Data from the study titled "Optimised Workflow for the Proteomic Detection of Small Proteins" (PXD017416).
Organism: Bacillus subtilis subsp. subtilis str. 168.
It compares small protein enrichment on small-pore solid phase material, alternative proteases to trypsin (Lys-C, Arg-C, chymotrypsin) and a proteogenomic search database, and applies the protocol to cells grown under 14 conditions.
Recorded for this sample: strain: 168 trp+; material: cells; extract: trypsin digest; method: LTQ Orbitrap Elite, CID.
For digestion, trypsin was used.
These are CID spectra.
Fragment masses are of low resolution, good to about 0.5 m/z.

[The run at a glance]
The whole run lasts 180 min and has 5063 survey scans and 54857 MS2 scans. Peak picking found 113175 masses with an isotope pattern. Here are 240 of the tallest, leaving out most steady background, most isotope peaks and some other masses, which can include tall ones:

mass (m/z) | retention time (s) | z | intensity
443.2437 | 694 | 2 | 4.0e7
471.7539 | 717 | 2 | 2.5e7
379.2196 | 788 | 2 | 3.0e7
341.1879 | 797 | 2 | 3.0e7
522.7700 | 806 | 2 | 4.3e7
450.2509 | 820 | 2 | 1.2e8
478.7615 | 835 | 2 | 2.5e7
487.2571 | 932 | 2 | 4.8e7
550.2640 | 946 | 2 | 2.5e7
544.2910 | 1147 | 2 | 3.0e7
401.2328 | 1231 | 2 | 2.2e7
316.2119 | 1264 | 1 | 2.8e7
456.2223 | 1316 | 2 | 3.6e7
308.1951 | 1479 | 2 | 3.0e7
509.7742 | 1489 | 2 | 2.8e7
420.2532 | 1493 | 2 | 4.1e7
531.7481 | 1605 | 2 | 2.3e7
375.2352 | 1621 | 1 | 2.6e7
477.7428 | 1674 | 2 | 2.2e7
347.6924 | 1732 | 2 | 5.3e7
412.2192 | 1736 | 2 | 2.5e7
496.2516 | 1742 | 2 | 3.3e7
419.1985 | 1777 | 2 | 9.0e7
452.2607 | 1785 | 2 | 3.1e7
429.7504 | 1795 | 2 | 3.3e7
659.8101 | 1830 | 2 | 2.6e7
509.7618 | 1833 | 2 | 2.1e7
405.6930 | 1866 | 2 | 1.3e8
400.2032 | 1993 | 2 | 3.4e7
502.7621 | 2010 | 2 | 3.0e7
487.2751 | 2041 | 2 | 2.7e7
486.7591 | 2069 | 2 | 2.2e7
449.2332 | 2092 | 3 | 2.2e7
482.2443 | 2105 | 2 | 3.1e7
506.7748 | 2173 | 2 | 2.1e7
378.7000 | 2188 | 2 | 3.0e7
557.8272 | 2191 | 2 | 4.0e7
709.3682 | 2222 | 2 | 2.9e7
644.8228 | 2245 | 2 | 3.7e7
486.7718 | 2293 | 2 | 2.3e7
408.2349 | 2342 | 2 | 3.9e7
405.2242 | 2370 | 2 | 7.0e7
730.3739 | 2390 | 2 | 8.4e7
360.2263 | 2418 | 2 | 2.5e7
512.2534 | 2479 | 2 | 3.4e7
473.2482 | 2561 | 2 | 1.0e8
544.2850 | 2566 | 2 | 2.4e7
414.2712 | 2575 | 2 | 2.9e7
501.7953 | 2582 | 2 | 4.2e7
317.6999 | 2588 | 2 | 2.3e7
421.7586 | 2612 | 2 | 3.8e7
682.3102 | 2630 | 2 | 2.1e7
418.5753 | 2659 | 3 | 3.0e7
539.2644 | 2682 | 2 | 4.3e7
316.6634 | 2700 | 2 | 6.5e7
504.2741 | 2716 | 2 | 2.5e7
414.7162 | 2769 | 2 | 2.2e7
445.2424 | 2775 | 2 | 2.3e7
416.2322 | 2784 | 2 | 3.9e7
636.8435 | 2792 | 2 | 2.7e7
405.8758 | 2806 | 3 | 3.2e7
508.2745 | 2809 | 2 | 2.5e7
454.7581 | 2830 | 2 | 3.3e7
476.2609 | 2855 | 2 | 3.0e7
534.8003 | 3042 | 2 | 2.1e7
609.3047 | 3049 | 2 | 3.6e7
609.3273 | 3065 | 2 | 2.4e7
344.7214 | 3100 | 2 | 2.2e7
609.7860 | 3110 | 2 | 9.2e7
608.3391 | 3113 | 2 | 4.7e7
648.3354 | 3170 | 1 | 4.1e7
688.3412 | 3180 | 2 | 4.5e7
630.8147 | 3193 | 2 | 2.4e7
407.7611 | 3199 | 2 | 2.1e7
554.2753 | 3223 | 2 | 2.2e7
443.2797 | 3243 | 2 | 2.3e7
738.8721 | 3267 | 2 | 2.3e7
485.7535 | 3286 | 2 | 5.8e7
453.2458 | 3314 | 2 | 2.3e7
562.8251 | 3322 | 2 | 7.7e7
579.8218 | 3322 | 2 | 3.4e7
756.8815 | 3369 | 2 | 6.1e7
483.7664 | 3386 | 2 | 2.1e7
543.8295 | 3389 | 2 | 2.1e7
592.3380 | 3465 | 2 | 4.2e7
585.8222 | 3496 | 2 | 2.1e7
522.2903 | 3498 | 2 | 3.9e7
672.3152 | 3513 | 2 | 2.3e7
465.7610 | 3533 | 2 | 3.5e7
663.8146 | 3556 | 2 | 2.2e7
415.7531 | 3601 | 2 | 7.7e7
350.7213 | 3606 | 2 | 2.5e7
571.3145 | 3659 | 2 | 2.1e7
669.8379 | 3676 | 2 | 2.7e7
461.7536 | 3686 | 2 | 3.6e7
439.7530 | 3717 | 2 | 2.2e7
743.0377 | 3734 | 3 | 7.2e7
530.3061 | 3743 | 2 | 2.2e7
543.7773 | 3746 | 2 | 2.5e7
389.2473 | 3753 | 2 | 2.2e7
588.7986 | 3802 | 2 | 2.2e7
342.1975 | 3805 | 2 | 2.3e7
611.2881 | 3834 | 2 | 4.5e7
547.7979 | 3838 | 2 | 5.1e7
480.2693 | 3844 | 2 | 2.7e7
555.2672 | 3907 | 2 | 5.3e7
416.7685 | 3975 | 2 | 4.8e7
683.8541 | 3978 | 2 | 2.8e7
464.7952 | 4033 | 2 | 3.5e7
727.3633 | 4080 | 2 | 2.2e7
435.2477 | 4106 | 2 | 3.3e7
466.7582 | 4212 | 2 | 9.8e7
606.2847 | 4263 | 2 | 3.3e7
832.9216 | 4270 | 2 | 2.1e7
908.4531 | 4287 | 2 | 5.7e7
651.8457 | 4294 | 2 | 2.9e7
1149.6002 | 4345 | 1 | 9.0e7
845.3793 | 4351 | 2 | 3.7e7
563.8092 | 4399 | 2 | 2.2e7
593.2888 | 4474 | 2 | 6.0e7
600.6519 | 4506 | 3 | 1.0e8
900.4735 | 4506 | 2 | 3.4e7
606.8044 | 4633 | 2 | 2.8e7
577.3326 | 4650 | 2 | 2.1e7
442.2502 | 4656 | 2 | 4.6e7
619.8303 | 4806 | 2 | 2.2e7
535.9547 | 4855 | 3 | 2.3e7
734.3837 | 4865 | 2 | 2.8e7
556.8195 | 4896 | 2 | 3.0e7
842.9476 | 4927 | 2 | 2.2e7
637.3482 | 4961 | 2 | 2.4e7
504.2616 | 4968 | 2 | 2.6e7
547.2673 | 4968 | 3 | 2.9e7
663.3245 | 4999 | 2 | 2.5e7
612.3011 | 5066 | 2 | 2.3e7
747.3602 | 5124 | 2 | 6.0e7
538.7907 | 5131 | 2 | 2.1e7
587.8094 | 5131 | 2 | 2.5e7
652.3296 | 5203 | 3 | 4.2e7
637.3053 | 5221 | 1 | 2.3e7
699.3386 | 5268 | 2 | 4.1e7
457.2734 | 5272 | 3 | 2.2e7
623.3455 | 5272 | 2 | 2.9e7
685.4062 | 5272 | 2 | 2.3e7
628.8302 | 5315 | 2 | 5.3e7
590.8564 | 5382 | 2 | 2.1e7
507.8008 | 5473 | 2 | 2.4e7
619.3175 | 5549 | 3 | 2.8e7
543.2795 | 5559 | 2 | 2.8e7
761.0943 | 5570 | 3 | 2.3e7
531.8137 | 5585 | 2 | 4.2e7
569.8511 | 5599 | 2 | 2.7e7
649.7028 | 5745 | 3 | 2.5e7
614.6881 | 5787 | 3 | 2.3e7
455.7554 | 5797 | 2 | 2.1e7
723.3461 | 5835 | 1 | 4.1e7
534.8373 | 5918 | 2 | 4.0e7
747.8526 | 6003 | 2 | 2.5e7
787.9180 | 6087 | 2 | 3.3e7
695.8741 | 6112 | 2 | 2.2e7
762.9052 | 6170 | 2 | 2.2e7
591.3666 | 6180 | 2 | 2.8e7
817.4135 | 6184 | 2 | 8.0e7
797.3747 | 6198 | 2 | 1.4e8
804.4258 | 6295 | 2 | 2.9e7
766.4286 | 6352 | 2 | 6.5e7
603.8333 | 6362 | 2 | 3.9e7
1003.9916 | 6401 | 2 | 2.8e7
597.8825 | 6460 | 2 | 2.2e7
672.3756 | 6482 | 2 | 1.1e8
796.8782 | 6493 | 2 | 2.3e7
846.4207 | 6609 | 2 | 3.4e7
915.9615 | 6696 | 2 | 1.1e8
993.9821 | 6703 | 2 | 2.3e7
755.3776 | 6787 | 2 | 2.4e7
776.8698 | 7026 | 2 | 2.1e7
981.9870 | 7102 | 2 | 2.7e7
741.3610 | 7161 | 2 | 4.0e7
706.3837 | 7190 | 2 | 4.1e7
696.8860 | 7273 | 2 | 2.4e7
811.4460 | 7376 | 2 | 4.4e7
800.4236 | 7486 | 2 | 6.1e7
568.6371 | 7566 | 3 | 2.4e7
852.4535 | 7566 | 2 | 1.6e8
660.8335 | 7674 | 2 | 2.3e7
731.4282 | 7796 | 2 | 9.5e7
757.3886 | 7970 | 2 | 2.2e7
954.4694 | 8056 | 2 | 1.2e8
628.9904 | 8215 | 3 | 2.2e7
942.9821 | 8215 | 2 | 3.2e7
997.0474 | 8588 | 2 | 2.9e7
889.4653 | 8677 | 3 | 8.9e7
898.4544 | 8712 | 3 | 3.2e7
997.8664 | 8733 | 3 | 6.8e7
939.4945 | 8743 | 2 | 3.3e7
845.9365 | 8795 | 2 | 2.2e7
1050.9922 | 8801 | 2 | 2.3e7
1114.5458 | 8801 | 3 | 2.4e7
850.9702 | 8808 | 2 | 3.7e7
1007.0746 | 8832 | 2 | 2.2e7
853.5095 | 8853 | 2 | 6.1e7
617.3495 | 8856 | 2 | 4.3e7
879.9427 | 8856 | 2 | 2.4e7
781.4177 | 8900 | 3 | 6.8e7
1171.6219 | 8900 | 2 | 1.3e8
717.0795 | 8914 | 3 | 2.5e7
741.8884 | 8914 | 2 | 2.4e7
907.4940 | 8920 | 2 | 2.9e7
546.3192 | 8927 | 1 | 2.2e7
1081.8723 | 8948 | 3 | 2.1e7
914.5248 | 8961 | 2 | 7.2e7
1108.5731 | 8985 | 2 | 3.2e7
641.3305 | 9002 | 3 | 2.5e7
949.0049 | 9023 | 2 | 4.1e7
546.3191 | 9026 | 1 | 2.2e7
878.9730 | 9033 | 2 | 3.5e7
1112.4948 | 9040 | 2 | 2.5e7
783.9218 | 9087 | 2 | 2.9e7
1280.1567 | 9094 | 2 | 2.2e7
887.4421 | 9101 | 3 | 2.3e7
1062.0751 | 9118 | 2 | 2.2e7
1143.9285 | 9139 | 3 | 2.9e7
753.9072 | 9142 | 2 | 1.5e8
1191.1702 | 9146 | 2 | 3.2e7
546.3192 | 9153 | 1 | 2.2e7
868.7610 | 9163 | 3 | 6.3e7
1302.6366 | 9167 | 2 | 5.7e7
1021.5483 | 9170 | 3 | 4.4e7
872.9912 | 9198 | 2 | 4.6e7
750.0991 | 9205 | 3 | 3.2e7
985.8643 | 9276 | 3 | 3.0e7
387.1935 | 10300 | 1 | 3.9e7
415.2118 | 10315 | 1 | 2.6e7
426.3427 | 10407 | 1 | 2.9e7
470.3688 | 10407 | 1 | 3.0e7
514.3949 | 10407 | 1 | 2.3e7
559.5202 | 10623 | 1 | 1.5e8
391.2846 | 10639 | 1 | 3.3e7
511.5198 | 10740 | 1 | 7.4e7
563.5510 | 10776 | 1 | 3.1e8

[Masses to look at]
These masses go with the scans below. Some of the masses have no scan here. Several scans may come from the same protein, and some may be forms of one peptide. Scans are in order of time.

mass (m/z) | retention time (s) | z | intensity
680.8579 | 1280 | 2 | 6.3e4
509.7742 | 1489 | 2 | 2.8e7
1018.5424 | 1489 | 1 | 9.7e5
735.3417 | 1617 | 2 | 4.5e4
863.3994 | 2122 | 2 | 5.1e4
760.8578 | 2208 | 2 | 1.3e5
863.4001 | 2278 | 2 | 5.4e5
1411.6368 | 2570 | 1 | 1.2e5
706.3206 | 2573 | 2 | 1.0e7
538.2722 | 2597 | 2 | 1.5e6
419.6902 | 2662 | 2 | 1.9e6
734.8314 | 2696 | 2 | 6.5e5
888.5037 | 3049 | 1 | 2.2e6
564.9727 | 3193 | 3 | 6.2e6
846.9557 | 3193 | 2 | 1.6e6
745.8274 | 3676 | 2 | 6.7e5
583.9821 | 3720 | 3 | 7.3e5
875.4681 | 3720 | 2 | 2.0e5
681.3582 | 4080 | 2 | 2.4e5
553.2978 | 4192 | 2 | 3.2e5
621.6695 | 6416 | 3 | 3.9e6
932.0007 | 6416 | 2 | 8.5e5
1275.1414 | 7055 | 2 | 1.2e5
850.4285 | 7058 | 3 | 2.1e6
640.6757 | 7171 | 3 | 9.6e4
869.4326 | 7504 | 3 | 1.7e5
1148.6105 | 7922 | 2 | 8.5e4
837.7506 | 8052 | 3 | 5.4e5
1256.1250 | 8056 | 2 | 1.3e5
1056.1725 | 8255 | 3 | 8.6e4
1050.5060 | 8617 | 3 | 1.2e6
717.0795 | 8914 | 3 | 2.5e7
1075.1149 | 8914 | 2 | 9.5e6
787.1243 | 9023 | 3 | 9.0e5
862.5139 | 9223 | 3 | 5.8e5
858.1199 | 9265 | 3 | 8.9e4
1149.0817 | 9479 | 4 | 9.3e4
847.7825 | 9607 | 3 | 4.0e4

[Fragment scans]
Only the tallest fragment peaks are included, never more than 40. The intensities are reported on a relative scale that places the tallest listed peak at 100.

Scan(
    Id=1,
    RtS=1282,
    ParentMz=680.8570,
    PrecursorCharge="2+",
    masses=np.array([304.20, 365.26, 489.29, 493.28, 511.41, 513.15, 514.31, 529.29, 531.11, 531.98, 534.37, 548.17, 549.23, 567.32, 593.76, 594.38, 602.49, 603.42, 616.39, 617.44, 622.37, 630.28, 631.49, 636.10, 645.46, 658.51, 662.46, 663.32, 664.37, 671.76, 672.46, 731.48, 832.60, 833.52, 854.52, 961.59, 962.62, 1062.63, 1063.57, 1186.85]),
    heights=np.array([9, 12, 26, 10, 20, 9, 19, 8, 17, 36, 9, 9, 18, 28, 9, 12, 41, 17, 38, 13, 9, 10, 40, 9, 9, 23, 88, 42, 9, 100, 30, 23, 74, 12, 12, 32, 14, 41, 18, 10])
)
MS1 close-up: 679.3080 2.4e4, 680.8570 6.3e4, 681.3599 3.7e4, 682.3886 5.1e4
Fragment assignments: 304.20: y2; 489.29: y3; 602.49: y4; 731.48: y5; 832.60: y6; 961.59: y7; 1062.63: y8; 531.98: y8++; 567.32: y9++; 631.49: y11++; 529.29: b6; 630.28: b7; 622.37: y11-H2O++; 511.41: b6-H2O; 854.52: b9-H2O; 671.76: parent-H2O++; 603.42: y4 isotope; 833.52: y6 isotope; 962.62: y7 isotope; 1063.57: y8 isotope
Putative IDs:
* VGAATETELK[Carbamidomethyl]ER (confidence 0.65)
* VGAATETELKE[Carbamidomethyl]R (confidence 0.25)
These differ only in where the modification sits.

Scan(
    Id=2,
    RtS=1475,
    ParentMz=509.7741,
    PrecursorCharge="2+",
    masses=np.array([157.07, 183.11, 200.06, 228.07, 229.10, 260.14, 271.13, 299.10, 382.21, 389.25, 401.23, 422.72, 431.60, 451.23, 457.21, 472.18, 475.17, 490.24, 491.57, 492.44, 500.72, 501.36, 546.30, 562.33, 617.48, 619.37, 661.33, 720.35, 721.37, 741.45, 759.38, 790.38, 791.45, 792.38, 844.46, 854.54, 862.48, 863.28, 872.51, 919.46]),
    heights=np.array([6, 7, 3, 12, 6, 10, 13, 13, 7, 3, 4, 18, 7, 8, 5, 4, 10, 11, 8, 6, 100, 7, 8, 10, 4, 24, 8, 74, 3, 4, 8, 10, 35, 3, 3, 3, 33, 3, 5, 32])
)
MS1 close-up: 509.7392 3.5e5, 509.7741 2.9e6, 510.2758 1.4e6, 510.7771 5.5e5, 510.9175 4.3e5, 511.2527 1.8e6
Fragment assignments: 260.14: y2; 389.25: y3; 490.24: y4; 619.37: y5; 720.35: y6; 791.45: y7; 862.48: y8; 919.46: y9; 157.07: b2; 228.07: b3; 299.10: b4; 759.38: b8; 872.51: b9; 472.18: y4-H2O; 422.72: y8-H2O++; 451.23: y9-H2O++; 382.21: b5-H2O; 741.45: b8-H2O; 854.54: b9-H2O; 200.06: a3; 271.13: a4; 500.72: parent-H2O++; 721.37: y6 isotope; 792.38: y7 isotope; 863.28: y8 isotope
Putative IDs:
* VGAATETELK (confidence 0.99)

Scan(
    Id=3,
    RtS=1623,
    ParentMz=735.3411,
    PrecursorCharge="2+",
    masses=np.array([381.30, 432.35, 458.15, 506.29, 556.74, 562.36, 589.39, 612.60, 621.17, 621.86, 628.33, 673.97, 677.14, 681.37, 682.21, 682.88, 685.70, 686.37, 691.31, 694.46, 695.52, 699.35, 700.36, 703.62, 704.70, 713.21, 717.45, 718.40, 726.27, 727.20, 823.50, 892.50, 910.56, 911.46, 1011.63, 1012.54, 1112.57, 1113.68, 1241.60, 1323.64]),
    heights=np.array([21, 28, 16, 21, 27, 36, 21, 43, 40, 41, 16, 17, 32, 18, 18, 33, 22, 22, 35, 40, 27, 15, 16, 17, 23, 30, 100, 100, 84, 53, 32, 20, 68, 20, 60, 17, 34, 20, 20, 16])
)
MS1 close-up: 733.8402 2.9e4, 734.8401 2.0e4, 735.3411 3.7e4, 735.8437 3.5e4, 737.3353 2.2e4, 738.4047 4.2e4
Fragment assignments: 432.35: y3; 694.46: y5; 823.50: y6; 910.56: y7; 1011.63: y8; 506.29: y8++; 1112.57: y9; 1241.60: y10; 1323.64: b11; 892.50: y7-H2O; 726.27: parent-H2O++; 911.46: y7 isotope; 1012.54: y8 isotope; 1113.68: y9 isotope
Putative IDs:
* VEETTSEFDREK (confidence 0.99)

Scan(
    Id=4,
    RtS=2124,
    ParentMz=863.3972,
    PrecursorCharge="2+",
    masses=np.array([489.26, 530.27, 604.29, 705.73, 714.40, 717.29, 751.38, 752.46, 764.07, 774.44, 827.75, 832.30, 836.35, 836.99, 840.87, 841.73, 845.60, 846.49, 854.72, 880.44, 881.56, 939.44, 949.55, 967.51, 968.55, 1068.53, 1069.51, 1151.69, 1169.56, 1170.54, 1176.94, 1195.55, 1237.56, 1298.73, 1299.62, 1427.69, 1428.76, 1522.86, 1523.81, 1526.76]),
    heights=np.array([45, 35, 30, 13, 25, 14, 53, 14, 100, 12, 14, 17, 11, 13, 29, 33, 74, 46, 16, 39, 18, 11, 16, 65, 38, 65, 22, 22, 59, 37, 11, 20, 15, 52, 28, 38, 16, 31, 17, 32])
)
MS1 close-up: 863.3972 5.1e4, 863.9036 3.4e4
Fragment assignments: 489.26: y3; 604.29: y4; 751.38: y5; 880.44: y6; 967.51: y7; 1068.53: y8; 1169.56: y9; 1298.73: y10; 1427.69: y11; 714.40: y11++; 1526.76: y12; 764.07: y12++; 1237.56: b11; 949.55: y7-H2O; 854.72: parent-H2O++; 752.46: y5 isotope; 881.56: y6 isotope; 968.55: y7 isotope; 1069.51: y8 isotope; 1170.54: y9 isotope; 1299.62: y10 isotope; 1428.76: y11 isotope
Putative IDs:
* AQVEETTSEFDRE[Carbamidomethyl]K (confidence 0.60)
* AQVEETTSEFDREK[Carbamidomethyl] (confidence 0.10)
These differ only in where the modification sits.

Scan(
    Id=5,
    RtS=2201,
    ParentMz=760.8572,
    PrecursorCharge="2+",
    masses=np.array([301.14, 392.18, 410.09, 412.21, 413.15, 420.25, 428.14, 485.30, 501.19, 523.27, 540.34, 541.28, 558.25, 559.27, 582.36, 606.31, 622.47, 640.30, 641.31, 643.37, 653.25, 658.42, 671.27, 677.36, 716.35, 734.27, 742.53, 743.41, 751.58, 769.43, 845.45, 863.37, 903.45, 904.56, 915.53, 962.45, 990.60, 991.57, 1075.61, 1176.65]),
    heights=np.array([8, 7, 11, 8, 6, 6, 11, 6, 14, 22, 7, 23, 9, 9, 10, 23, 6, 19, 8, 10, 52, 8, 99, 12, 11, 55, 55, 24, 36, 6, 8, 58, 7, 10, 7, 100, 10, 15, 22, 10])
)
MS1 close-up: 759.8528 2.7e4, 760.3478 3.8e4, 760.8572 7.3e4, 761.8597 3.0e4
Fragment assignments: 420.25: y3; 606.31: y5; 677.36: y6; 734.27: y7; 863.37: y8; 962.45: y9; 1075.61: y10; 1176.65: y11; 559.27: b5; 658.42: b6; 915.53: b9; 301.14: y2-H2O; 716.35: y7-H2O; 845.45: y8-H2O; 428.14: b4-H2O; 541.28: b5-H2O; 640.30: b6-H2O; 769.43: b7-H2O; 751.58: parent-H2O++
Putative IDs:
* ENTTIVEGAGETD[Carbamidomethyl]K (confidence 0.55)
* ENTTIVEGAGE[Carbamidomethyl]TDK (confidence 0.15)
These differ only in where the modification sits.

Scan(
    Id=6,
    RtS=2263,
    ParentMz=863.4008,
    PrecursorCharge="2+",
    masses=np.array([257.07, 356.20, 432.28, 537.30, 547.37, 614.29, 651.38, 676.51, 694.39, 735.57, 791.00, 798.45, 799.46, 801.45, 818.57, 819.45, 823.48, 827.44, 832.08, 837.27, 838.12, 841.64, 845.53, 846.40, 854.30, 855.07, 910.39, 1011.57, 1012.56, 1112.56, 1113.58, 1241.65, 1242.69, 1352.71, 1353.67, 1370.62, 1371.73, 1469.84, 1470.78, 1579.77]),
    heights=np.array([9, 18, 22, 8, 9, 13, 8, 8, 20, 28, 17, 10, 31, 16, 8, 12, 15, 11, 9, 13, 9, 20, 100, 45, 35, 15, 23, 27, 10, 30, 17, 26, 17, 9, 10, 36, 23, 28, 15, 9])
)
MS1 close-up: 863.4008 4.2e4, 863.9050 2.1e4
Against scan 3, this peptide measures about 256.12 Da heavier. Recurring here: scan 3's y3, y5, y6, y7, y8, y9 and y10. Shifted by that mass: scan 3's b11 to 1579.77 (b13 here).
Fragment assignments: 432.28: y3; 547.37: y4; 694.39: y5; 823.48: y6; 910.39: y7; 1011.57: y8; 1112.56: y9; 1241.65: y10; 1370.62: y11; 1469.84: y12; 735.57: y12++; 799.46: y13++; 257.07: b2; 356.20: b3; 614.29: b5; 1579.77: b13; 1352.71: y11-H2O; 1353.67: y11-NH3; 798.45: b7-H2O; 854.30: parent-H2O++; 1012.56: y8 isotope; 1113.58: y9 isotope; 1242.69: y10 isotope; 1371.73: y11 isotope; 1470.78: y12 isotope
Putative IDs:
* [Carbamidomethyl]-AQVEETTSEFDREK (confidence 0.75)

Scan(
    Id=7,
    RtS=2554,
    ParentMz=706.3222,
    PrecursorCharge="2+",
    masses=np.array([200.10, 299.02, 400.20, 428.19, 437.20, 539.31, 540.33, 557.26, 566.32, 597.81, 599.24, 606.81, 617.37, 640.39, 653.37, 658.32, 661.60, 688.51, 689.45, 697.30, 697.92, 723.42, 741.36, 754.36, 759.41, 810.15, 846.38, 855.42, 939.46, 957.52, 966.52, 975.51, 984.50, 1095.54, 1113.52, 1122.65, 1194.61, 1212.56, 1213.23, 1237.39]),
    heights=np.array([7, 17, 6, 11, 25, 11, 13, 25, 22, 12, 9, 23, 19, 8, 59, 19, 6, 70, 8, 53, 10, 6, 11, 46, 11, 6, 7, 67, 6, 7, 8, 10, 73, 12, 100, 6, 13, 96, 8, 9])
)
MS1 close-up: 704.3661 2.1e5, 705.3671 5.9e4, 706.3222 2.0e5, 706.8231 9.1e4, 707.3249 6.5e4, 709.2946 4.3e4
Fragment assignments: 437.20: y3; 566.32: y4; 653.37: y5; 754.36: y6; 855.42: y7; 984.50: y8; 1113.52: y9; 1212.56: y10; 606.81: y10++; 200.10: b2; 299.02: b3; 557.26: b5; 658.32: b6; 759.41: b7; 846.38: b8; 975.51: b9; 1122.65: b10; 966.52: y8-H2O; 1095.54: y9-H2O; 1194.61: y10-H2O; 597.81: y10-H2O++; 539.31: b5-H2O; 540.33: b5-NH3; 640.39: b6-H2O; 741.36: b7-H2O; 957.52: b9-H2O; 400.20: a4; 428.19: b4 or y7++; 697.30: parent-H2O++
Putative IDs:
* AQVEETTSEFDR (confidence 0.99)

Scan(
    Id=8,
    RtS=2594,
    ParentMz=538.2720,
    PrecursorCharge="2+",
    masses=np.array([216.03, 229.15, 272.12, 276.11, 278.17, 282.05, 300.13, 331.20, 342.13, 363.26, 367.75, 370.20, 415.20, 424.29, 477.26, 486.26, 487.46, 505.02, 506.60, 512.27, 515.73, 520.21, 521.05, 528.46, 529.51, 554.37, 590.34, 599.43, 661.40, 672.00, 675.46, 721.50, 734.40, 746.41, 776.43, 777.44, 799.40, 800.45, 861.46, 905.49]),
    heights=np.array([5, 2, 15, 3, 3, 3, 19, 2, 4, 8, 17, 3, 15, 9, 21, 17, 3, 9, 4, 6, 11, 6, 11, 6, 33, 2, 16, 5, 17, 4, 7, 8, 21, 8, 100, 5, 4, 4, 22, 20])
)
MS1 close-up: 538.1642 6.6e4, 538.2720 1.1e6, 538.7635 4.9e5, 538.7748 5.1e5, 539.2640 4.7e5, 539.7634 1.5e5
Fragment assignments: 276.11: y2; 363.26: y3; 477.26: y4; 590.34: y5; 661.40: y6; 331.20: y6++; 776.43: y7; 905.49: y8; 300.13: b2; 415.20: b3; 486.26: b4; 599.43: b5; 800.45: b7; 282.05: b2-H2O; 272.12: a2; 529.51: parent-H2O++; 777.44: y7 isotope
Putative IDs:
* [Carbamidomethyl]-IEDALNSTR (confidence 0.85)

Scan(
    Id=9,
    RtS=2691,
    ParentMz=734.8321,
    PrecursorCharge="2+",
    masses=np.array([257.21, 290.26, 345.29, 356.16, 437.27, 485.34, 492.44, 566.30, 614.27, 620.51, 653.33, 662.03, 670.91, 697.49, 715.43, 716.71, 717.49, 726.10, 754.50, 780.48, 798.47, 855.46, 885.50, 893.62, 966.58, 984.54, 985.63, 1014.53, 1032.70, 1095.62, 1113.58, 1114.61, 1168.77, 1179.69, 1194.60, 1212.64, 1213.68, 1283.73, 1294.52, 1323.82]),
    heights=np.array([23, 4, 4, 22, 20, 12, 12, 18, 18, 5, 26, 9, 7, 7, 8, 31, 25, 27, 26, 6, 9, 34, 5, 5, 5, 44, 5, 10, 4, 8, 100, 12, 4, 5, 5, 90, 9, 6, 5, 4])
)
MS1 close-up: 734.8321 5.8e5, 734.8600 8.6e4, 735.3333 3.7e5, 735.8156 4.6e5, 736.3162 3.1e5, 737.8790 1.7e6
Relative to scan 7, this peptide measures about 57.02 Da heavier. The peaks in common include scan 7's y3, y4, y5, y6, y7, y8, y9 and y10. Shifted by that mass: scan 7's b2 to 257.21, b3 to 356.16, b5 to 614.27, b6 to 715.43, b9 to 1032.70.
Fragment assignments: 290.26: y2; 437.27: y3; 566.30: y4; 653.33: y5; 754.50: y6; 855.46: y7; 984.54: y8; 1113.58: y9; 1212.64: y10; 670.91: y11++; 257.21: b2; 356.16: b3; 485.34: b4; 614.27: b5; 715.43: b6; 1032.70: b9; 1179.69: b10; 1294.52: b11; 966.58: y8-H2O; 1095.62: y9-H2O; 1194.60: y10-H2O; 662.03: y11-H2O++; 697.49: b6-H2O; 798.47: b7-H2O; 885.50: b8-H2O; 1014.53: b9-H2O; 726.10: parent-H2O++; 985.63: y8 isotope; 1114.61: y9 isotope; 1213.68: y10 isotope
Putative IDs:
* [Carbamidomethyl]-AQVEETTSEFDR (confidence 0.85)

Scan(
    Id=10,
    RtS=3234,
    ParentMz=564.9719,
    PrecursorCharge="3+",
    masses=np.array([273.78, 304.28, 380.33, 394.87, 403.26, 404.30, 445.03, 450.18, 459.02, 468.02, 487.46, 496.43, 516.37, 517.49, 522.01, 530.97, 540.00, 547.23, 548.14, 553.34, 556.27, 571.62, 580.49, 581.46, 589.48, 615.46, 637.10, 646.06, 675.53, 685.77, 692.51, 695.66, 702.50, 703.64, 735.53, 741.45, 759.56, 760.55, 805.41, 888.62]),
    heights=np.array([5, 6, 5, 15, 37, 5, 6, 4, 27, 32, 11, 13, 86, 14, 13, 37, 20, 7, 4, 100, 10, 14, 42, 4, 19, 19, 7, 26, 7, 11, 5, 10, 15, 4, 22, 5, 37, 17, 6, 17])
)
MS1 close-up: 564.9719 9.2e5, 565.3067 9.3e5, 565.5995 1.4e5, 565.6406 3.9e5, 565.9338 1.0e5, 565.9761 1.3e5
Fragment assignments: 304.28: y2; 403.26: y3; 516.37: y4; 615.46: y5; 702.50: y6; 759.56: y7; 380.33: y7++; 888.62: y8; 445.03: y8++; 450.18: b4; 692.51: b7; 805.41: b8; 468.02: b9++; 496.43: b10++; 540.00: b11++; 589.48: b12++; 646.06: b13++; 695.66: b14++; 741.45: y7-H2O; 459.02: b9-H2O++; 487.46: b10-H2O++; 530.97: b11-H2O++; 580.49: b12-H2O++; 637.10: b13-H2O++; 404.30: y3 isotope; 517.49: y4 isotope; 703.64: y6 isotope; 760.55: y7 isotope
Putative IDs:
* QIAHNAGLEGSVIVER (confidence 0.99)

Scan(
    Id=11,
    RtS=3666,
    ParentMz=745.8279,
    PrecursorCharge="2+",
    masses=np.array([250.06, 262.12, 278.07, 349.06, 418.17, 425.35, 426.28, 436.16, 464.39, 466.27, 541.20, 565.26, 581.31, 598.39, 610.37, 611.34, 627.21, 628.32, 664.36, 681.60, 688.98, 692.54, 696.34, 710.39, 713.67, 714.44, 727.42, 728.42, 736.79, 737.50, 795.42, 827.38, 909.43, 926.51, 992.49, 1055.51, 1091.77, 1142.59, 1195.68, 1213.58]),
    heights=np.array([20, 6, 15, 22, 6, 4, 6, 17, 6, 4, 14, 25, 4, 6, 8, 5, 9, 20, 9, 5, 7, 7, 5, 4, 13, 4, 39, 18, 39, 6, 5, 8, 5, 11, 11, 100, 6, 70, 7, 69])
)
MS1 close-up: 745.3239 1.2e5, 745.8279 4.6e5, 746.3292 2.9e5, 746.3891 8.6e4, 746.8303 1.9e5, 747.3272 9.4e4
Fragment assignments: 262.12: y2; 464.39: y4; 565.26: y5; 664.36: y6; 795.42: y7; 1055.51: y9; 1142.59: y10; 1213.58: y11; 688.98: y12++; 278.07: b2; 436.16: b4; 696.34: b6; 827.38: b7; 926.51: b8; 1195.68: y11-H2O; 598.39: y11-H2O++; 418.17: b4-H2O; 909.43: b8-NH3; 250.06: a2; 349.06: y3 or b3; 736.79: parent-H2O++
Putative IDs:
* [Carbamidomethyl]-GYASPYMVTDSDK (confidence 0.70)

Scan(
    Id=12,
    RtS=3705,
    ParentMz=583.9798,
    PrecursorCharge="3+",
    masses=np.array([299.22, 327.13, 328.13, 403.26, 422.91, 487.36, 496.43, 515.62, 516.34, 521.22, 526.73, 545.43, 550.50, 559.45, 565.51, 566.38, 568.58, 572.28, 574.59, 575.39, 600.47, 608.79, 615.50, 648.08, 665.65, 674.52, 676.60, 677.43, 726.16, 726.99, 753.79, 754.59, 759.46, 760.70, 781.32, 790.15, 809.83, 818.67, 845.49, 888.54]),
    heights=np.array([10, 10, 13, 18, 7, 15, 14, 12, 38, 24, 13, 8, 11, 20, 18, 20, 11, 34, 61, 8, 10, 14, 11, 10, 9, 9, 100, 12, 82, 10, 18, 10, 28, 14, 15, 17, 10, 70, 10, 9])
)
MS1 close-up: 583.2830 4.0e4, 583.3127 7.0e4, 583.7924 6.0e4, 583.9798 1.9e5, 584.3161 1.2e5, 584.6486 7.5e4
Fragment assignments: 403.26: y3; 516.34: y4; 615.50: y5; 759.46: y7; 888.54: y8; 565.51: y11++; 726.16: y14++; 299.22: b2; 496.43: b9++; 568.58: b11++; 674.52: b13++; 422.91: b8-H2O++; 487.36: b9-H2O++; 559.45: b11-H2O++
Putative IDs:
* [Carbamidomethyl]-QIAHNAGLEGSVIVER (confidence 0.35)

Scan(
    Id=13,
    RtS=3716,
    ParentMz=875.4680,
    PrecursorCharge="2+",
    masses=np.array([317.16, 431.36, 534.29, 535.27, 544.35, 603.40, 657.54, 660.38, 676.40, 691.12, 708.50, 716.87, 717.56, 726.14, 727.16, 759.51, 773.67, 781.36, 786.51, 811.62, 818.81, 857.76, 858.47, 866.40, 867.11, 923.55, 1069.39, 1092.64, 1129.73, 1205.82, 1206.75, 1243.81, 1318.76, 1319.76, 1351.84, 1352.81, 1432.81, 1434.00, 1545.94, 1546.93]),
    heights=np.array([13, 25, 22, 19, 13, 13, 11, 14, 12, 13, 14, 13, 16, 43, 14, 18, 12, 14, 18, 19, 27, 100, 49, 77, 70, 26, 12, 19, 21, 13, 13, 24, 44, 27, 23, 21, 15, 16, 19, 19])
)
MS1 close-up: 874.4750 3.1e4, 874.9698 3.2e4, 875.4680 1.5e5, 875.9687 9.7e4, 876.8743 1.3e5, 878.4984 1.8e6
Fragment assignments: 759.51: y7; 1129.73: y11; 1243.81: y12; 691.12: y13++; 726.14: y14++; 717.56: y14-H2O++; 603.40: b5-H2O; 866.40: parent-H2O++
Putative IDs:
* [Carbamidomethyl]-QIAHNAGLEGSVIVER (confidence 0.35)

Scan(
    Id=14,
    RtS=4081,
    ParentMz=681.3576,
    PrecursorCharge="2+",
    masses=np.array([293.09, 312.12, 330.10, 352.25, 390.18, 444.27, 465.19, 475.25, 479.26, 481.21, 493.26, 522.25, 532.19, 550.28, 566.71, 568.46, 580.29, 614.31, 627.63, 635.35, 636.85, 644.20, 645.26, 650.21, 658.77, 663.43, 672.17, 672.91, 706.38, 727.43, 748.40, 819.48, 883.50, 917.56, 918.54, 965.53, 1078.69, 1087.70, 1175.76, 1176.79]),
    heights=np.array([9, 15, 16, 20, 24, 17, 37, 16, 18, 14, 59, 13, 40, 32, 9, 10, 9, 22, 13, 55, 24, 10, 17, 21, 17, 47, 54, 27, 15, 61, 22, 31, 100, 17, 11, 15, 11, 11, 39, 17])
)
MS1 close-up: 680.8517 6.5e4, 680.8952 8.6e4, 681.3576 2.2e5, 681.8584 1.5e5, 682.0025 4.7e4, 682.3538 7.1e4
Fragment assignments: 479.26: y5; 635.35: y7; 748.40: y8; 614.31: b5; 727.43: b6; 883.50: b8; 1087.70: b10; 636.85: b12++; 672.17: parent-H2O++
Putative IDs:
* LKNEEIGVGFNAA (confidence 0.85)

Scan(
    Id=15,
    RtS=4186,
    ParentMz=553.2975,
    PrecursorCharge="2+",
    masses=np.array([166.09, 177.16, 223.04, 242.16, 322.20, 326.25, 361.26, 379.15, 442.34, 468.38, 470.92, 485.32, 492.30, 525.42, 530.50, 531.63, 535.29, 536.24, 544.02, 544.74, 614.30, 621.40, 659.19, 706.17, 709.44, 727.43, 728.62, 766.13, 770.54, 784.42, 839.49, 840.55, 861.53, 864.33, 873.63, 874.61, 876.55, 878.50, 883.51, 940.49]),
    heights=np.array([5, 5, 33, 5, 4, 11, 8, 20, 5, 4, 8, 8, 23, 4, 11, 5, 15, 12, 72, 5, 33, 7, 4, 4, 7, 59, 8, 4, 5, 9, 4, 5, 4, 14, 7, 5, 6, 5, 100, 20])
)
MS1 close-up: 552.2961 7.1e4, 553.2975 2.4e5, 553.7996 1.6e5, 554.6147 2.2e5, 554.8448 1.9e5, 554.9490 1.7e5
Against scan 14, the neutral mass is about 256.12 Da lighter. Recurring here: that scan's b5, b6 and b8. Moved by the same mass: scan 14's y5 to 223.04 (y2 here), y7 to 379.15 (y4 here), y8 to 492.30 (y5 here).
Fragment assignments: 166.09: y1; 223.04: y2; 322.20: y3; 379.15: y4; 492.30: y5; 621.40: y6; 864.33: y8; 242.16: b2; 485.32: b4; 614.30: b5; 727.43: b6; 784.42: b7; 883.51: b8; 940.49: b9; 361.26: y4-H2O; 468.38: b4-NH3; 709.44: b6-H2O; 544.02: parent-H2O++; 728.62: b6 isotope
Putative IDs:
* LKNEEIGVGF (confidence 0.99)

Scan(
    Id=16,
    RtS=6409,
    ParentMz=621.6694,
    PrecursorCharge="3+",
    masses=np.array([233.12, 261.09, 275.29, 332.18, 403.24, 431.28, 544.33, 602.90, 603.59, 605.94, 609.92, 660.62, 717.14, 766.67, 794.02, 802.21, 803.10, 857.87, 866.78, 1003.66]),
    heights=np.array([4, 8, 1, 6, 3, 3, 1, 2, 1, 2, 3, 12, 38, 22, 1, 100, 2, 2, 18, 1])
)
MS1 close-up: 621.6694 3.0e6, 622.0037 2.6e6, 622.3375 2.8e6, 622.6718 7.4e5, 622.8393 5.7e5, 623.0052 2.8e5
Fragment assignments: 275.29: y2; 602.90: y10++; 660.62: y11++; 717.14: y12++; 766.67: y13++; 802.21: y14++; 866.78: y15++; 261.09: b2; 332.18: b3; 431.28: b4; 544.33: b5; 233.12: a2; 403.24: a4
Putative IDs:
* MEAVLDNPYILITDKK (confidence 0.99)

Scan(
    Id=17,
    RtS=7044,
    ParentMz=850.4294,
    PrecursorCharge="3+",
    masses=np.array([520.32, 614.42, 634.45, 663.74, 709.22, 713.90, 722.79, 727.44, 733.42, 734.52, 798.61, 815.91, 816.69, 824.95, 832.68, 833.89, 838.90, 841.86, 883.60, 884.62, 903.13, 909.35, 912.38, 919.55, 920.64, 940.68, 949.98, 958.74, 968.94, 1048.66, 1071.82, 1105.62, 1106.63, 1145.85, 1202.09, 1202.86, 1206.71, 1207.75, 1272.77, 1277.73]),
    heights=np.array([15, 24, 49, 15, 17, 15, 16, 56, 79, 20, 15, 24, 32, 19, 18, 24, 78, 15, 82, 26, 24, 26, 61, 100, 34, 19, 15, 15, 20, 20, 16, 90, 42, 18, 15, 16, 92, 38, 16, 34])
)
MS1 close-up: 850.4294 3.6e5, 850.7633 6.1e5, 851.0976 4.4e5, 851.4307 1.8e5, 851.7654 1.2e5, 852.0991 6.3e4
Compared with scan 15, this peptide measures about 1443.69 Da heavier. Shared peaks include scan 15's b5, b6 and b9.
Fragment assignments: 520.32: y4; 634.45: y5; 733.42: y6; 919.55: y7; 1048.66: y8; 1105.62: y9; 1206.71: y10; 1277.73: y11; 833.89: y15++; 912.38: y17++; 968.94: y18++; 614.42: b5; 727.44: b6; 940.68: b9; 1272.77: b12; 815.91: b16++; 909.35: b17++; 958.74: b18++; 1202.09: b22++; 903.13: y17-H2O++; 1145.85: y21-H2O++; 883.60: b8 or y16++; 734.52: y6 isotope; 920.64: y7 isotope; 1106.63: y9 isotope; 1207.75: y10 isotope
Putative IDs:
* LKNEEIGVGFNAATGEWVNMIEK (confidence 0.99)

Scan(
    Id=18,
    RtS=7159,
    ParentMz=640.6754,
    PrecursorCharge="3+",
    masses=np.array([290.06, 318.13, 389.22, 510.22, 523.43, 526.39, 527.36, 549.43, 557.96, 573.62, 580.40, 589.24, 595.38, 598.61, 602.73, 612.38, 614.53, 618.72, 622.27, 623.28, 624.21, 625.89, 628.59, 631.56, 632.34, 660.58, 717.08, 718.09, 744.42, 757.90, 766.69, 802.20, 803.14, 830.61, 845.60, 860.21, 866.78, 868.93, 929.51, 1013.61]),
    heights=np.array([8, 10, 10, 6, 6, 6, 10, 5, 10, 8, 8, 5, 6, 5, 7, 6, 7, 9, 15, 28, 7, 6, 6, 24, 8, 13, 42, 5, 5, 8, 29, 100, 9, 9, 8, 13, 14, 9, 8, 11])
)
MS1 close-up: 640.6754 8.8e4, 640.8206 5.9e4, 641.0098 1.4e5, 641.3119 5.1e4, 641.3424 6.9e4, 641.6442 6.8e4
Fragment assignments: 830.61: y7; 660.58: y11++; 717.08: y12++; 766.69: y13++; 802.20: y14++; 866.78: y15++; 318.13: b2; 389.22: b3
Putative IDs:
* [Carbamidomethyl]-MEAVLDNPYILITDKK (confidence 0.35)

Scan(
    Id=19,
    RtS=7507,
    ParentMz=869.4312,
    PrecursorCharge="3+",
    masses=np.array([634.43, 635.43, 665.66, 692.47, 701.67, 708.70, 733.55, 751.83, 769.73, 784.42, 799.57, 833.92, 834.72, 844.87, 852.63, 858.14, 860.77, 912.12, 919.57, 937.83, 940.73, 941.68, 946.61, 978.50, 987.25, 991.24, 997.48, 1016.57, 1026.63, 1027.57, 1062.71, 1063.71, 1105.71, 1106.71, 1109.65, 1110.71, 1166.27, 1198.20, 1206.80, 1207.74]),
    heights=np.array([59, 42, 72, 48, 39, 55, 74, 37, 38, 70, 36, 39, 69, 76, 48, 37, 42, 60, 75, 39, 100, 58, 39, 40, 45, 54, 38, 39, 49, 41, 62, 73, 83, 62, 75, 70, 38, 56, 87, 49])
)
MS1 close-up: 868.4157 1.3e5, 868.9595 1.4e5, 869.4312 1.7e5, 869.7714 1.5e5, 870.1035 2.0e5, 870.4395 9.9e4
Fragment assignments: 634.43: y5; 733.55: y6; 919.57: y7; 1105.71: y9; 1206.80: y10; 912.12: y17++; 940.73: b8; 665.66: b12++; 751.83: b14++; 844.87: b16++; 937.83: b17++; 987.25: b18++; 1109.65: b20++; 1166.27: b21++; 941.68: b8 isotope; 1106.71: y9 isotope; 1207.74: y10 isotope
Putative IDs:
* [Carbamidomethyl]-LKNEEIGVGFNAATGEWVNMIEK (confidence 0.30)

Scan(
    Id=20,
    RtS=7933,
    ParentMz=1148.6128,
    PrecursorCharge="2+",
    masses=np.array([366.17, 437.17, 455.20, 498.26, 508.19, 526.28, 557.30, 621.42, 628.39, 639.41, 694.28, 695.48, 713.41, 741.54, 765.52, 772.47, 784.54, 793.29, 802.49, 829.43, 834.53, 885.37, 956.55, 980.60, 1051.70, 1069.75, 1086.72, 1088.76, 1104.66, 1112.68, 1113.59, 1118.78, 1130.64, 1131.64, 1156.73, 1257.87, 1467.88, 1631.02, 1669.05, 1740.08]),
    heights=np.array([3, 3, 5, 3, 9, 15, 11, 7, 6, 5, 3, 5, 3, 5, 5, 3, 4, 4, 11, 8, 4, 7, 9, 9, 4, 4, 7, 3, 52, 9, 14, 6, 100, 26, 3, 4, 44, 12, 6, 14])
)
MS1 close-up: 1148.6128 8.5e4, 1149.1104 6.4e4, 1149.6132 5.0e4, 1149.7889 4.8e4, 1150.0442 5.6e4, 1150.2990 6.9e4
Fragment assignments: 557.30: y4; 628.39: y5; 741.54: y6; 1069.75: y9; 1156.73: y10; 1257.87: y11; 1467.88: y13; 1631.02: y14; 829.43: b7; 1669.05: b15; 1740.08: b16; 1051.70: y9-H2O; 1112.68: a10
Putative IDs:
* FGYVAQYPLTSTQVLAPVWR (confidence 0.90)

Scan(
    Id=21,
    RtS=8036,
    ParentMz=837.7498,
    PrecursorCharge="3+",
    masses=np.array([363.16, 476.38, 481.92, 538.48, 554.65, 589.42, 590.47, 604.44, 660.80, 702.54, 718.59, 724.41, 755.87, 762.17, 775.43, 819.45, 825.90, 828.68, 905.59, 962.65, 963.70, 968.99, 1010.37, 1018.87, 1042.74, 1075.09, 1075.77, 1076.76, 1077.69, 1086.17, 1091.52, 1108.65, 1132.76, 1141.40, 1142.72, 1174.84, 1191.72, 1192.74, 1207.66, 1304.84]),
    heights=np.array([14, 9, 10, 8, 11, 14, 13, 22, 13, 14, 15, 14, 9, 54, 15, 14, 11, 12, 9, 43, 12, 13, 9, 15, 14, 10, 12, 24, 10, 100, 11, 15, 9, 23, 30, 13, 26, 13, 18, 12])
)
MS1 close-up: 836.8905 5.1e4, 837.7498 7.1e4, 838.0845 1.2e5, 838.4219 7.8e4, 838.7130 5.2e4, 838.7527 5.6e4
Fragment assignments: 363.16: y3; 476.38: y4; 589.42: y5; 702.54: y6; 962.65: y8; 481.92: y8++; 1076.76: y9; 1191.72: y10; 1304.84: y11; 1141.40: y20++; 1108.65: b10; 1207.66: b11; 604.44: b11++; 660.80: b12++; 718.59: b13++; 775.43: b14++; 905.59: b16++; 1018.87: b18++; 1075.09: b19++; 1091.52: b10-NH3; 963.70: y8 isotope; 1077.69: y9 isotope; 1192.74: y10 isotope
Putative IDs:
* MVTDSDKMEAVLDNPYILITDK (confidence 0.90)

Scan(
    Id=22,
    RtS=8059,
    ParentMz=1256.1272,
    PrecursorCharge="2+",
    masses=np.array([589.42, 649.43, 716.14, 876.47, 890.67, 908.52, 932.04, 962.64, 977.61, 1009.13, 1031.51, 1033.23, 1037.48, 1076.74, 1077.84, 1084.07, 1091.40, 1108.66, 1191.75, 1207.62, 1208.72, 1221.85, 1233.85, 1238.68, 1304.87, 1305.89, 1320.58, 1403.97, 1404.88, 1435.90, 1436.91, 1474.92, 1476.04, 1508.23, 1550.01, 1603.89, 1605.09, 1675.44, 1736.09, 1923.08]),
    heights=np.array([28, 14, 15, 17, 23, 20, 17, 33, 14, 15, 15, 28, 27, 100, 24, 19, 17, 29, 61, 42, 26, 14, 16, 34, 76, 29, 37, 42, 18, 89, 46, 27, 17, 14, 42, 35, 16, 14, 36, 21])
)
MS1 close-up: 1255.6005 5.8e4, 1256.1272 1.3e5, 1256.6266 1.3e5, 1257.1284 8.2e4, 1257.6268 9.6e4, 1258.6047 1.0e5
Same neutral mass as scan 21, at another charge and at about the same time. The peaks in common include that scan's b10, b11, y5, y8, y9, y10 and y11.
Fragment assignments: 589.42: y5; 962.64: y8; 1076.74: y9; 1191.75: y10; 1304.87: y11; 1403.97: y12; 1474.92: y13; 1603.89: y14; 932.04: y16++; 1033.23: y18++; 649.43: b6; 908.52: b8; 1037.48: b9; 1108.66: b10; 1207.62: b11; 1320.58: b12; 1435.90: b13; 1550.01: b14; 1923.08: b17; 890.67: b8-H2O; 1077.84: y9 isotope; 1208.72: b11 isotope; 1305.89: y11 isotope; 1404.88: y12 isotope; 1436.91: b13 isotope; 1476.04: y13 isotope
Putative IDs:
* MVTDSDKMEAVLDNPYILITDK (confidence 0.90)

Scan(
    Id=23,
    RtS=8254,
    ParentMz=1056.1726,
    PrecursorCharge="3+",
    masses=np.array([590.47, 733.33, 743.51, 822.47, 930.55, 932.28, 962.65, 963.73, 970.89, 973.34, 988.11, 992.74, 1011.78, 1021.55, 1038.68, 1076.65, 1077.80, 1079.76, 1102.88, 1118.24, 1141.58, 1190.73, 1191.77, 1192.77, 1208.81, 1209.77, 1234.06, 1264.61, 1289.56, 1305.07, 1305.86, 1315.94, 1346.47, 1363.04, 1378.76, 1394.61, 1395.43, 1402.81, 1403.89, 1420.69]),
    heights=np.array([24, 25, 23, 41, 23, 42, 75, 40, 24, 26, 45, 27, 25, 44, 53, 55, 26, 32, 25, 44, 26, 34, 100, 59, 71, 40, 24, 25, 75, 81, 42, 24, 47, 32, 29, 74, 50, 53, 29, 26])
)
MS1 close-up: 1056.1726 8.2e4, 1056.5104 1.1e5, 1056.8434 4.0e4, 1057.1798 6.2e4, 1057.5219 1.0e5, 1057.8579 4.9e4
Against scan 21, this peptide measures about 655.27 Da heavier. Shared peaks include scan 21's y8 and y20++. Moved by the same mass, divided by the ion's charge: that scan's b12++ to 988.11 (b18++ here), b14++ to 1102.88 (b20++ here), b19++ to 1402.81 (b25++ here).
Fragment assignments: 962.65: y8; 1141.58: y20++; 1264.61: y22++; 1394.61: y24++; 930.55: y24+++; 988.11: b18++; 1102.88: b20++; 1289.56: b23++; 1402.81: b25++; 1346.47: y23++ or b24++; 963.73: y8 isotope
Putative IDs:
* GYASPYM[Oxidation]VTDSDKMEAVLDN[Deamidated]PYILITDK (confidence 0.60)
* GYASPYM[Oxidation]VTDSDKMEAVLDNPYILITDK picked at isotope +1 (confidence 0.05)
A deamidated peptide is hard to tell from a heavier isotope of the unmodified one.

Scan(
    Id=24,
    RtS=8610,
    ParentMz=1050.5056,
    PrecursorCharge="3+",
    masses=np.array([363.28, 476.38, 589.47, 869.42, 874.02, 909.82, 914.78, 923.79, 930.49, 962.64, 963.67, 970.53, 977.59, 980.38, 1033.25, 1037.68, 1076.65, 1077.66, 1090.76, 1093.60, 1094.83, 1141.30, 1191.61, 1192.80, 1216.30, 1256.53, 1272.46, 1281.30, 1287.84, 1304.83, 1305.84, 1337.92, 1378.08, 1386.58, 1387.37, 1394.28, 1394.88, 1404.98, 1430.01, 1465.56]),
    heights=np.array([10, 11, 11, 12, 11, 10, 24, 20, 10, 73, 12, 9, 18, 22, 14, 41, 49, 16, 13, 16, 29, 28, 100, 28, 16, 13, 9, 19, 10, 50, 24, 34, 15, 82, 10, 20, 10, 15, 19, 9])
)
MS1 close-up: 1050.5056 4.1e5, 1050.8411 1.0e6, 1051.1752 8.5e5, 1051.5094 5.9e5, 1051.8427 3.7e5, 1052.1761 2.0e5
Compared with scan 22, this peptide measures about 638.26 Da heavier. Recurring here: scan 22's y5, y8, y9, y10, y11 and y18++.
Fragment assignments: 363.28: y3; 589.47: y5; 962.64: y8; 1076.65: y9; 1191.61: y10; 1304.83: y11; 1033.25: y18++; 1090.76: y19++; 1141.30: y20++; 1256.53: y22++; 1386.58: y24++; 1430.01: y25++; 1465.56: y26++; 977.59: y26+++; 869.42: b8; 970.53: b9; 874.02: b16++; 1037.68: b19++; 1094.83: b20++; 1281.30: b23++; 1394.28: b25++; 476.38: y4 or b5; 923.79: b17++ or y16-NH3++; 1287.84: y11-NH3 or b12; 1337.92: y23++ or b24++; 963.67: y8 isotope; 1077.66: y9 isotope; 1192.80: y10 isotope; 1305.84: y11 isotope
Putative IDs:
* GYASPYMVTDSDKMEAVLDNPYILITDK (confidence 0.99)

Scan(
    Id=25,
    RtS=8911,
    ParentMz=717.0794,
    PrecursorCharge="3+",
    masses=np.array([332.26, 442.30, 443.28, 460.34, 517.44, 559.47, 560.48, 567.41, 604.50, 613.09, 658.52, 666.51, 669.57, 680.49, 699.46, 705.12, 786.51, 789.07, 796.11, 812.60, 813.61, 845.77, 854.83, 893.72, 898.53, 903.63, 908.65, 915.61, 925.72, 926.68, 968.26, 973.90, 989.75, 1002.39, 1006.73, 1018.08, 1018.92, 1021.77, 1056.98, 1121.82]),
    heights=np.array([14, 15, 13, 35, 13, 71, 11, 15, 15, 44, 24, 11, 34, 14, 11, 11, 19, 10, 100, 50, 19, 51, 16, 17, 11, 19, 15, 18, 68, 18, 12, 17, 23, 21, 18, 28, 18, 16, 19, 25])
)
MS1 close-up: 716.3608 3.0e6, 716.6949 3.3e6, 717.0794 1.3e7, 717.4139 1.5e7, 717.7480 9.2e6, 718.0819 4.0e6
Fragment assignments: 332.26: y3; 460.34: y4; 559.47: y5; 658.52: y6; 786.51: y7; 915.61: y8; 613.09: y11++; 669.57: y12++; 854.83: y15++; 968.26: y17++; 699.46: b6; 812.60: b7; 925.72: b8; 1121.82: b10; 796.11: b14++; 845.77: b15++; 973.90: b17++; 1002.39: b18++; 908.65: b8-NH3; 442.30: b4 or y4-H2O; 560.48: y5 isotope; 813.61: b7 isotope; 926.68: b8 isotope
Putative IDs:
* ITNIQEILPVLEQVVQQGK (confidence 0.99)

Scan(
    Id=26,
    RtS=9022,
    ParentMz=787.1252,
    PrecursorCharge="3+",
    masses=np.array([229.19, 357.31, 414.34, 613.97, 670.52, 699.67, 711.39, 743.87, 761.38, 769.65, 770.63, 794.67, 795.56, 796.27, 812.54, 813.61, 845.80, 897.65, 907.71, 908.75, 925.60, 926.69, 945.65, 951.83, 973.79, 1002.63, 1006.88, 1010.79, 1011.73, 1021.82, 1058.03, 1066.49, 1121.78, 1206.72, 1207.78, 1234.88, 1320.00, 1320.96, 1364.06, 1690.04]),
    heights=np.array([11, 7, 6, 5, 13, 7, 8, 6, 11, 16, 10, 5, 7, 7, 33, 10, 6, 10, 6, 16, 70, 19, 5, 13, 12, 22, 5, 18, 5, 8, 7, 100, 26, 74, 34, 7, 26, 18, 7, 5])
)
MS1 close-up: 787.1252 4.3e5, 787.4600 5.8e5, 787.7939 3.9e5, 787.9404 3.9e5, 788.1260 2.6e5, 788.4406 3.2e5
Compared with scan 25, the neutral mass is about 210.14 Da heavier. Recurring here: that scan's b6, b7, b8, b10, b14++, b15++ and b17++. Moved by the same mass: scan 25's y4 to 670.52 (y6 here), y5 to 769.65 (y7 here).
Fragment assignments: 229.19: y2; 357.31: y3; 414.34: y4; 670.52: y6; 769.65: y7; 699.67: b6; 812.54: b7; 925.60: b8; 1121.78: b10; 1234.88: b11; 1364.06: b12; 796.27: b14++; 1690.04: b15; 845.80: b15++; 973.79: b17++; 1066.49: b19++; 794.67: b7-H2O; 795.56: b7-NH3; 907.71: b8-H2O; 908.75: b8-NH3; 897.65: a8; 770.63: y7 isotope; 813.61: b7 isotope; 926.69: b8 isotope
Putative IDs:
* ITNIQEILPVLEQVVQQGKPL (confidence 0.99)

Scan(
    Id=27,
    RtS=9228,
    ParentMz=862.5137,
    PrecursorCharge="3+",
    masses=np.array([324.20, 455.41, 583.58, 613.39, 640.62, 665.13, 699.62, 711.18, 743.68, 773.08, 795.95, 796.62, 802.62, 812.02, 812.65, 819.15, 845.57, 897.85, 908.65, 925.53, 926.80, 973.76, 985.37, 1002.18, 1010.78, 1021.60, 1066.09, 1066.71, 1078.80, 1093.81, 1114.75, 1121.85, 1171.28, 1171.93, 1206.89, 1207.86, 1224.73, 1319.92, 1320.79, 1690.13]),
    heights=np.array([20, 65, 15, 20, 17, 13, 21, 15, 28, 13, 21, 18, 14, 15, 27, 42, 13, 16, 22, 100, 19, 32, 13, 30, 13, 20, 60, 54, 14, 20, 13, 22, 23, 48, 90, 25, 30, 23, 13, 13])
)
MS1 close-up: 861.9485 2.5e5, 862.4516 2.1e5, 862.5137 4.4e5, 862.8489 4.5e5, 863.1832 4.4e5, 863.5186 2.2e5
Relative to scan 26, this peptide measures about 226.17 Da heavier. The peaks in common include that scan's b7, b8, b10, b14++, b15, b15++, b17++ and b19++. Moved by the same mass: that scan's y2 to 455.41 (y4 here), y3 to 583.58 (y5 here), y4 to 640.62 (y6 here).
Fragment assignments: 455.41: y4; 583.58: y5; 640.62: y6; 699.62: b6; 812.65: b7; 925.53: b8; 1121.85: b10; 795.95: b14++; 1690.13: b15; 845.57: b15++; 973.76: b17++; 1002.18: b18++; 1066.09: b19++; 1114.75: b20++; 1171.28: b21++; 908.65: b8-NH3; 1093.81: a10
Putative IDs:
* ITNIQEILPVLEQVVQQGKPLLL (confidence 0.90)

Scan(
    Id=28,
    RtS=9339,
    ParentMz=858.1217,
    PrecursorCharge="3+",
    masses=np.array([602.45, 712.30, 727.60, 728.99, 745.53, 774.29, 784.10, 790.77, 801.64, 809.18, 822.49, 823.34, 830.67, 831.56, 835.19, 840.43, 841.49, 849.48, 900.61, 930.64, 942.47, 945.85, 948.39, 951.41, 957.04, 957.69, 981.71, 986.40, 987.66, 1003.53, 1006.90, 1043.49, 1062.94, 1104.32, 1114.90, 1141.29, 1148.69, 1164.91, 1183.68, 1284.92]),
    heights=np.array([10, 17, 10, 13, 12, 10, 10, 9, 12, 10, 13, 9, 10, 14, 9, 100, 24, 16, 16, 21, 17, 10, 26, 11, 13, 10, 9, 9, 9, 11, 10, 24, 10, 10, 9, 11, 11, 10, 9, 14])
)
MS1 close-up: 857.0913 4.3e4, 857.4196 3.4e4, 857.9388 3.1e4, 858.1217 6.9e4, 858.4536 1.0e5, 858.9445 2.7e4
Fragment assignments: 1003.53: y9; 801.64: b7; 1114.90: b10; 728.99: b14++; 1043.49: b20++; 900.61: b8 or b17++
Putative IDs:
* [Carbamidomethyl]-AMLEDIAVLTGGEVITEDLGLDLK (confidence 0.35)

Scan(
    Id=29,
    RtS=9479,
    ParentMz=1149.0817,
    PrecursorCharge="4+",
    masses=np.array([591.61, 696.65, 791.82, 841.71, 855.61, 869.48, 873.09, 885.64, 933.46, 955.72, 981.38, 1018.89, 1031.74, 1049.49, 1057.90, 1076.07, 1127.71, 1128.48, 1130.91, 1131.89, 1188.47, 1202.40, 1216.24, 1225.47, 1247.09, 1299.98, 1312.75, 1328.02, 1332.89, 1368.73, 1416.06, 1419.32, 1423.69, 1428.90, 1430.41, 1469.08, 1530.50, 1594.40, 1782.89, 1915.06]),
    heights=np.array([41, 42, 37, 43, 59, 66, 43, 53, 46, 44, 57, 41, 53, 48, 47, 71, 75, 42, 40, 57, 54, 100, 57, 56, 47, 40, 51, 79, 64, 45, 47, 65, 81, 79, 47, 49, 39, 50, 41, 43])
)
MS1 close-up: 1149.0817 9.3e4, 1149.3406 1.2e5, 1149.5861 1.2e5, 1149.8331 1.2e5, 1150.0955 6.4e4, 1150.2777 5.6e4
Fragment assignments: nothing assigned
Putative IDs: no reliable match

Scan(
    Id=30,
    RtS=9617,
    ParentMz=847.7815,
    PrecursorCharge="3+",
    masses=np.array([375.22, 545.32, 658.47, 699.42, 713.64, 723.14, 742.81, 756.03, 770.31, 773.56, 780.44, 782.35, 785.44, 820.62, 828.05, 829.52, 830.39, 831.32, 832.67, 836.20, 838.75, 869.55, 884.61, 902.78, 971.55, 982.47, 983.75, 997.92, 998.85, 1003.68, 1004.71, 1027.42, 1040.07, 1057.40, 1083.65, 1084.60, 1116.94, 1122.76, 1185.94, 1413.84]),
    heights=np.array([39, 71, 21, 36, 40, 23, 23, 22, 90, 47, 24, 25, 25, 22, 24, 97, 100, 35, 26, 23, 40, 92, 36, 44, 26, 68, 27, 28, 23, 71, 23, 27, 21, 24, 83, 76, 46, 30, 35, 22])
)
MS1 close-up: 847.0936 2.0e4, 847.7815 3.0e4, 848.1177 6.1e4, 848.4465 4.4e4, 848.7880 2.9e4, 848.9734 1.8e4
Fragment assignments: 375.22: y3; 545.32: y5; 658.47: y6; 773.56: y7; 902.78: y8; 1003.68: y9; 1116.94: y10; 780.44: y15++; 699.42: b6; 869.55: b8; 982.47: b9; 1083.65: b10; 713.64: b14++; 820.62: b16++; 828.05: y16-H2O++; 1122.76: b11-H2O; 770.31: b15++ or b7; 1027.42: y20-H2O++ or b20++; 1004.71: y9 isotope
Putative IDs:
* [Delta:H(2)C(2)]-AMLEDIAVLTGGEVITEDLGLDLK (confidence 0.85)

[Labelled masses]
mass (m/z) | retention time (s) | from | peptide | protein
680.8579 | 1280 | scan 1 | VGAATETELK[Carbamidomethyl]ER (site uncertain) | groEL
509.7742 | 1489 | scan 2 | VGAATETELK | groEL
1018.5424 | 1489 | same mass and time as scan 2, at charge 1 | VGAATETELK | groEL
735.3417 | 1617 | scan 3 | VEETTSEFDREK | groEL
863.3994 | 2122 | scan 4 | AQVEETTSEFDRE[Carbamidomethyl]K (uncertain) | groEL, if the peptide is right
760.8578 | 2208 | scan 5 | ENTTIVEGAGETD[Carbamidomethyl]K (uncertain) | groEL, if the peptide is right
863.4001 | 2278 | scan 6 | [Carbamidomethyl]-AQVEETTSEFDREK (uncertain) | groEL, if the peptide is right
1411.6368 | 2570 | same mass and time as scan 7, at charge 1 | AQVEETTSEFDR | groEL
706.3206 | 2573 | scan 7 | AQVEETTSEFDR | groEL
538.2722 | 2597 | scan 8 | [Carbamidomethyl]-IEDALNSTR | groEL
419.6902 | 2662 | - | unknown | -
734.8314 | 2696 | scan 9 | [Carbamidomethyl]-AQVEETTSEFDR | groEL
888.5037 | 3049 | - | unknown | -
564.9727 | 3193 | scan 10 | QIAHNAGLEGSVIVER | groEL
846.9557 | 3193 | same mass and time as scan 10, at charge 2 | QIAHNAGLEGSVIVER | groEL
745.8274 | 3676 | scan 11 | [Carbamidomethyl]-GYASPYMVTDSDK (uncertain) | groEL, if the peptide is right
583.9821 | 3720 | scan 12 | [Carbamidomethyl]-QIAHNAGLEGSVIVER (only a guess) | groEL, if the peptide is right
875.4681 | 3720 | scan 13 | [Carbamidomethyl]-QIAHNAGLEGSVIVER (only a guess) | groEL, if the peptide is right
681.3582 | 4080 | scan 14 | LKNEEIGVGFNAA | groEL
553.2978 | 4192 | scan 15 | LKNEEIGVGF | groEL
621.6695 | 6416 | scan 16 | MEAVLDNPYILITDKK | groEL
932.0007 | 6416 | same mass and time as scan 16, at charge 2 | MEAVLDNPYILITDKK | groEL
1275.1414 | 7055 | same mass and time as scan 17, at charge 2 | LKNEEIGVGFNAATGEWVNMIEK | groEL
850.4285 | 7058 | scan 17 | LKNEEIGVGFNAATGEWVNMIEK | groEL
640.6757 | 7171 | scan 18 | [Carbamidomethyl]-MEAVLDNPYILITDKK (only a guess) | groEL, if the peptide is right
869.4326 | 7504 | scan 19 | [Carbamidomethyl]-LKNEEIGVGFNAATGEWVNMIEK (only a guess) | groEL, if the peptide is right
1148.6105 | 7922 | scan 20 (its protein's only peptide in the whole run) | FGYVAQYPLTSTQVLAPVWR | yycI (rests on one peptide)
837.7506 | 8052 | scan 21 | MVTDSDKMEAVLDNPYILITDK | groEL
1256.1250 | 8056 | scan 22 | MVTDSDKMEAVLDNPYILITDK | groEL
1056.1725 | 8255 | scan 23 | GYASPYM[Oxidation]VTDSDKMEAVLDN[Deamidated]PYILITDK (uncertain) | groEL, if the peptide is right
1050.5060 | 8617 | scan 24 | GYASPYMVTDSDKMEAVLDNPYILITDK | groEL
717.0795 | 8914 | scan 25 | ITNIQEILPVLEQVVQQGK | groEL
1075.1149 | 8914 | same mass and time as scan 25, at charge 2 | ITNIQEILPVLEQVVQQGK | groEL
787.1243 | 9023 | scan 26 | ITNIQEILPVLEQVVQQGKPL | groEL
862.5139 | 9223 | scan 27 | ITNIQEILPVLEQVVQQGKPLLL | groEL
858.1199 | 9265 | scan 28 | [Carbamidomethyl]-AMLEDIAVLTGGEVITEDLGLDLK (only a guess) | groEL, if the peptide is right
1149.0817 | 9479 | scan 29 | unknown | -
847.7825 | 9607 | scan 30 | [Delta:H(2)C(2)]-AMLEDIAVLTGGEVITEDLGLDLK | groEL

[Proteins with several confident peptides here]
- Scans 1, 2, 3, 7, 8, 9, 10, 14, 15, 16, 17, 21, 22, 24, 25, 26, 27 and 30: 16 peptides of Chaperonin GroEL (groEL, P28598). These scans cover residues 196-247, 285-308, 349-362, 379-390, 394-402 and 450-488 of its 544 residues. Scans 4, 5, 6, 11, 12, 13, 18, 19, 23 and 28 may belong here too.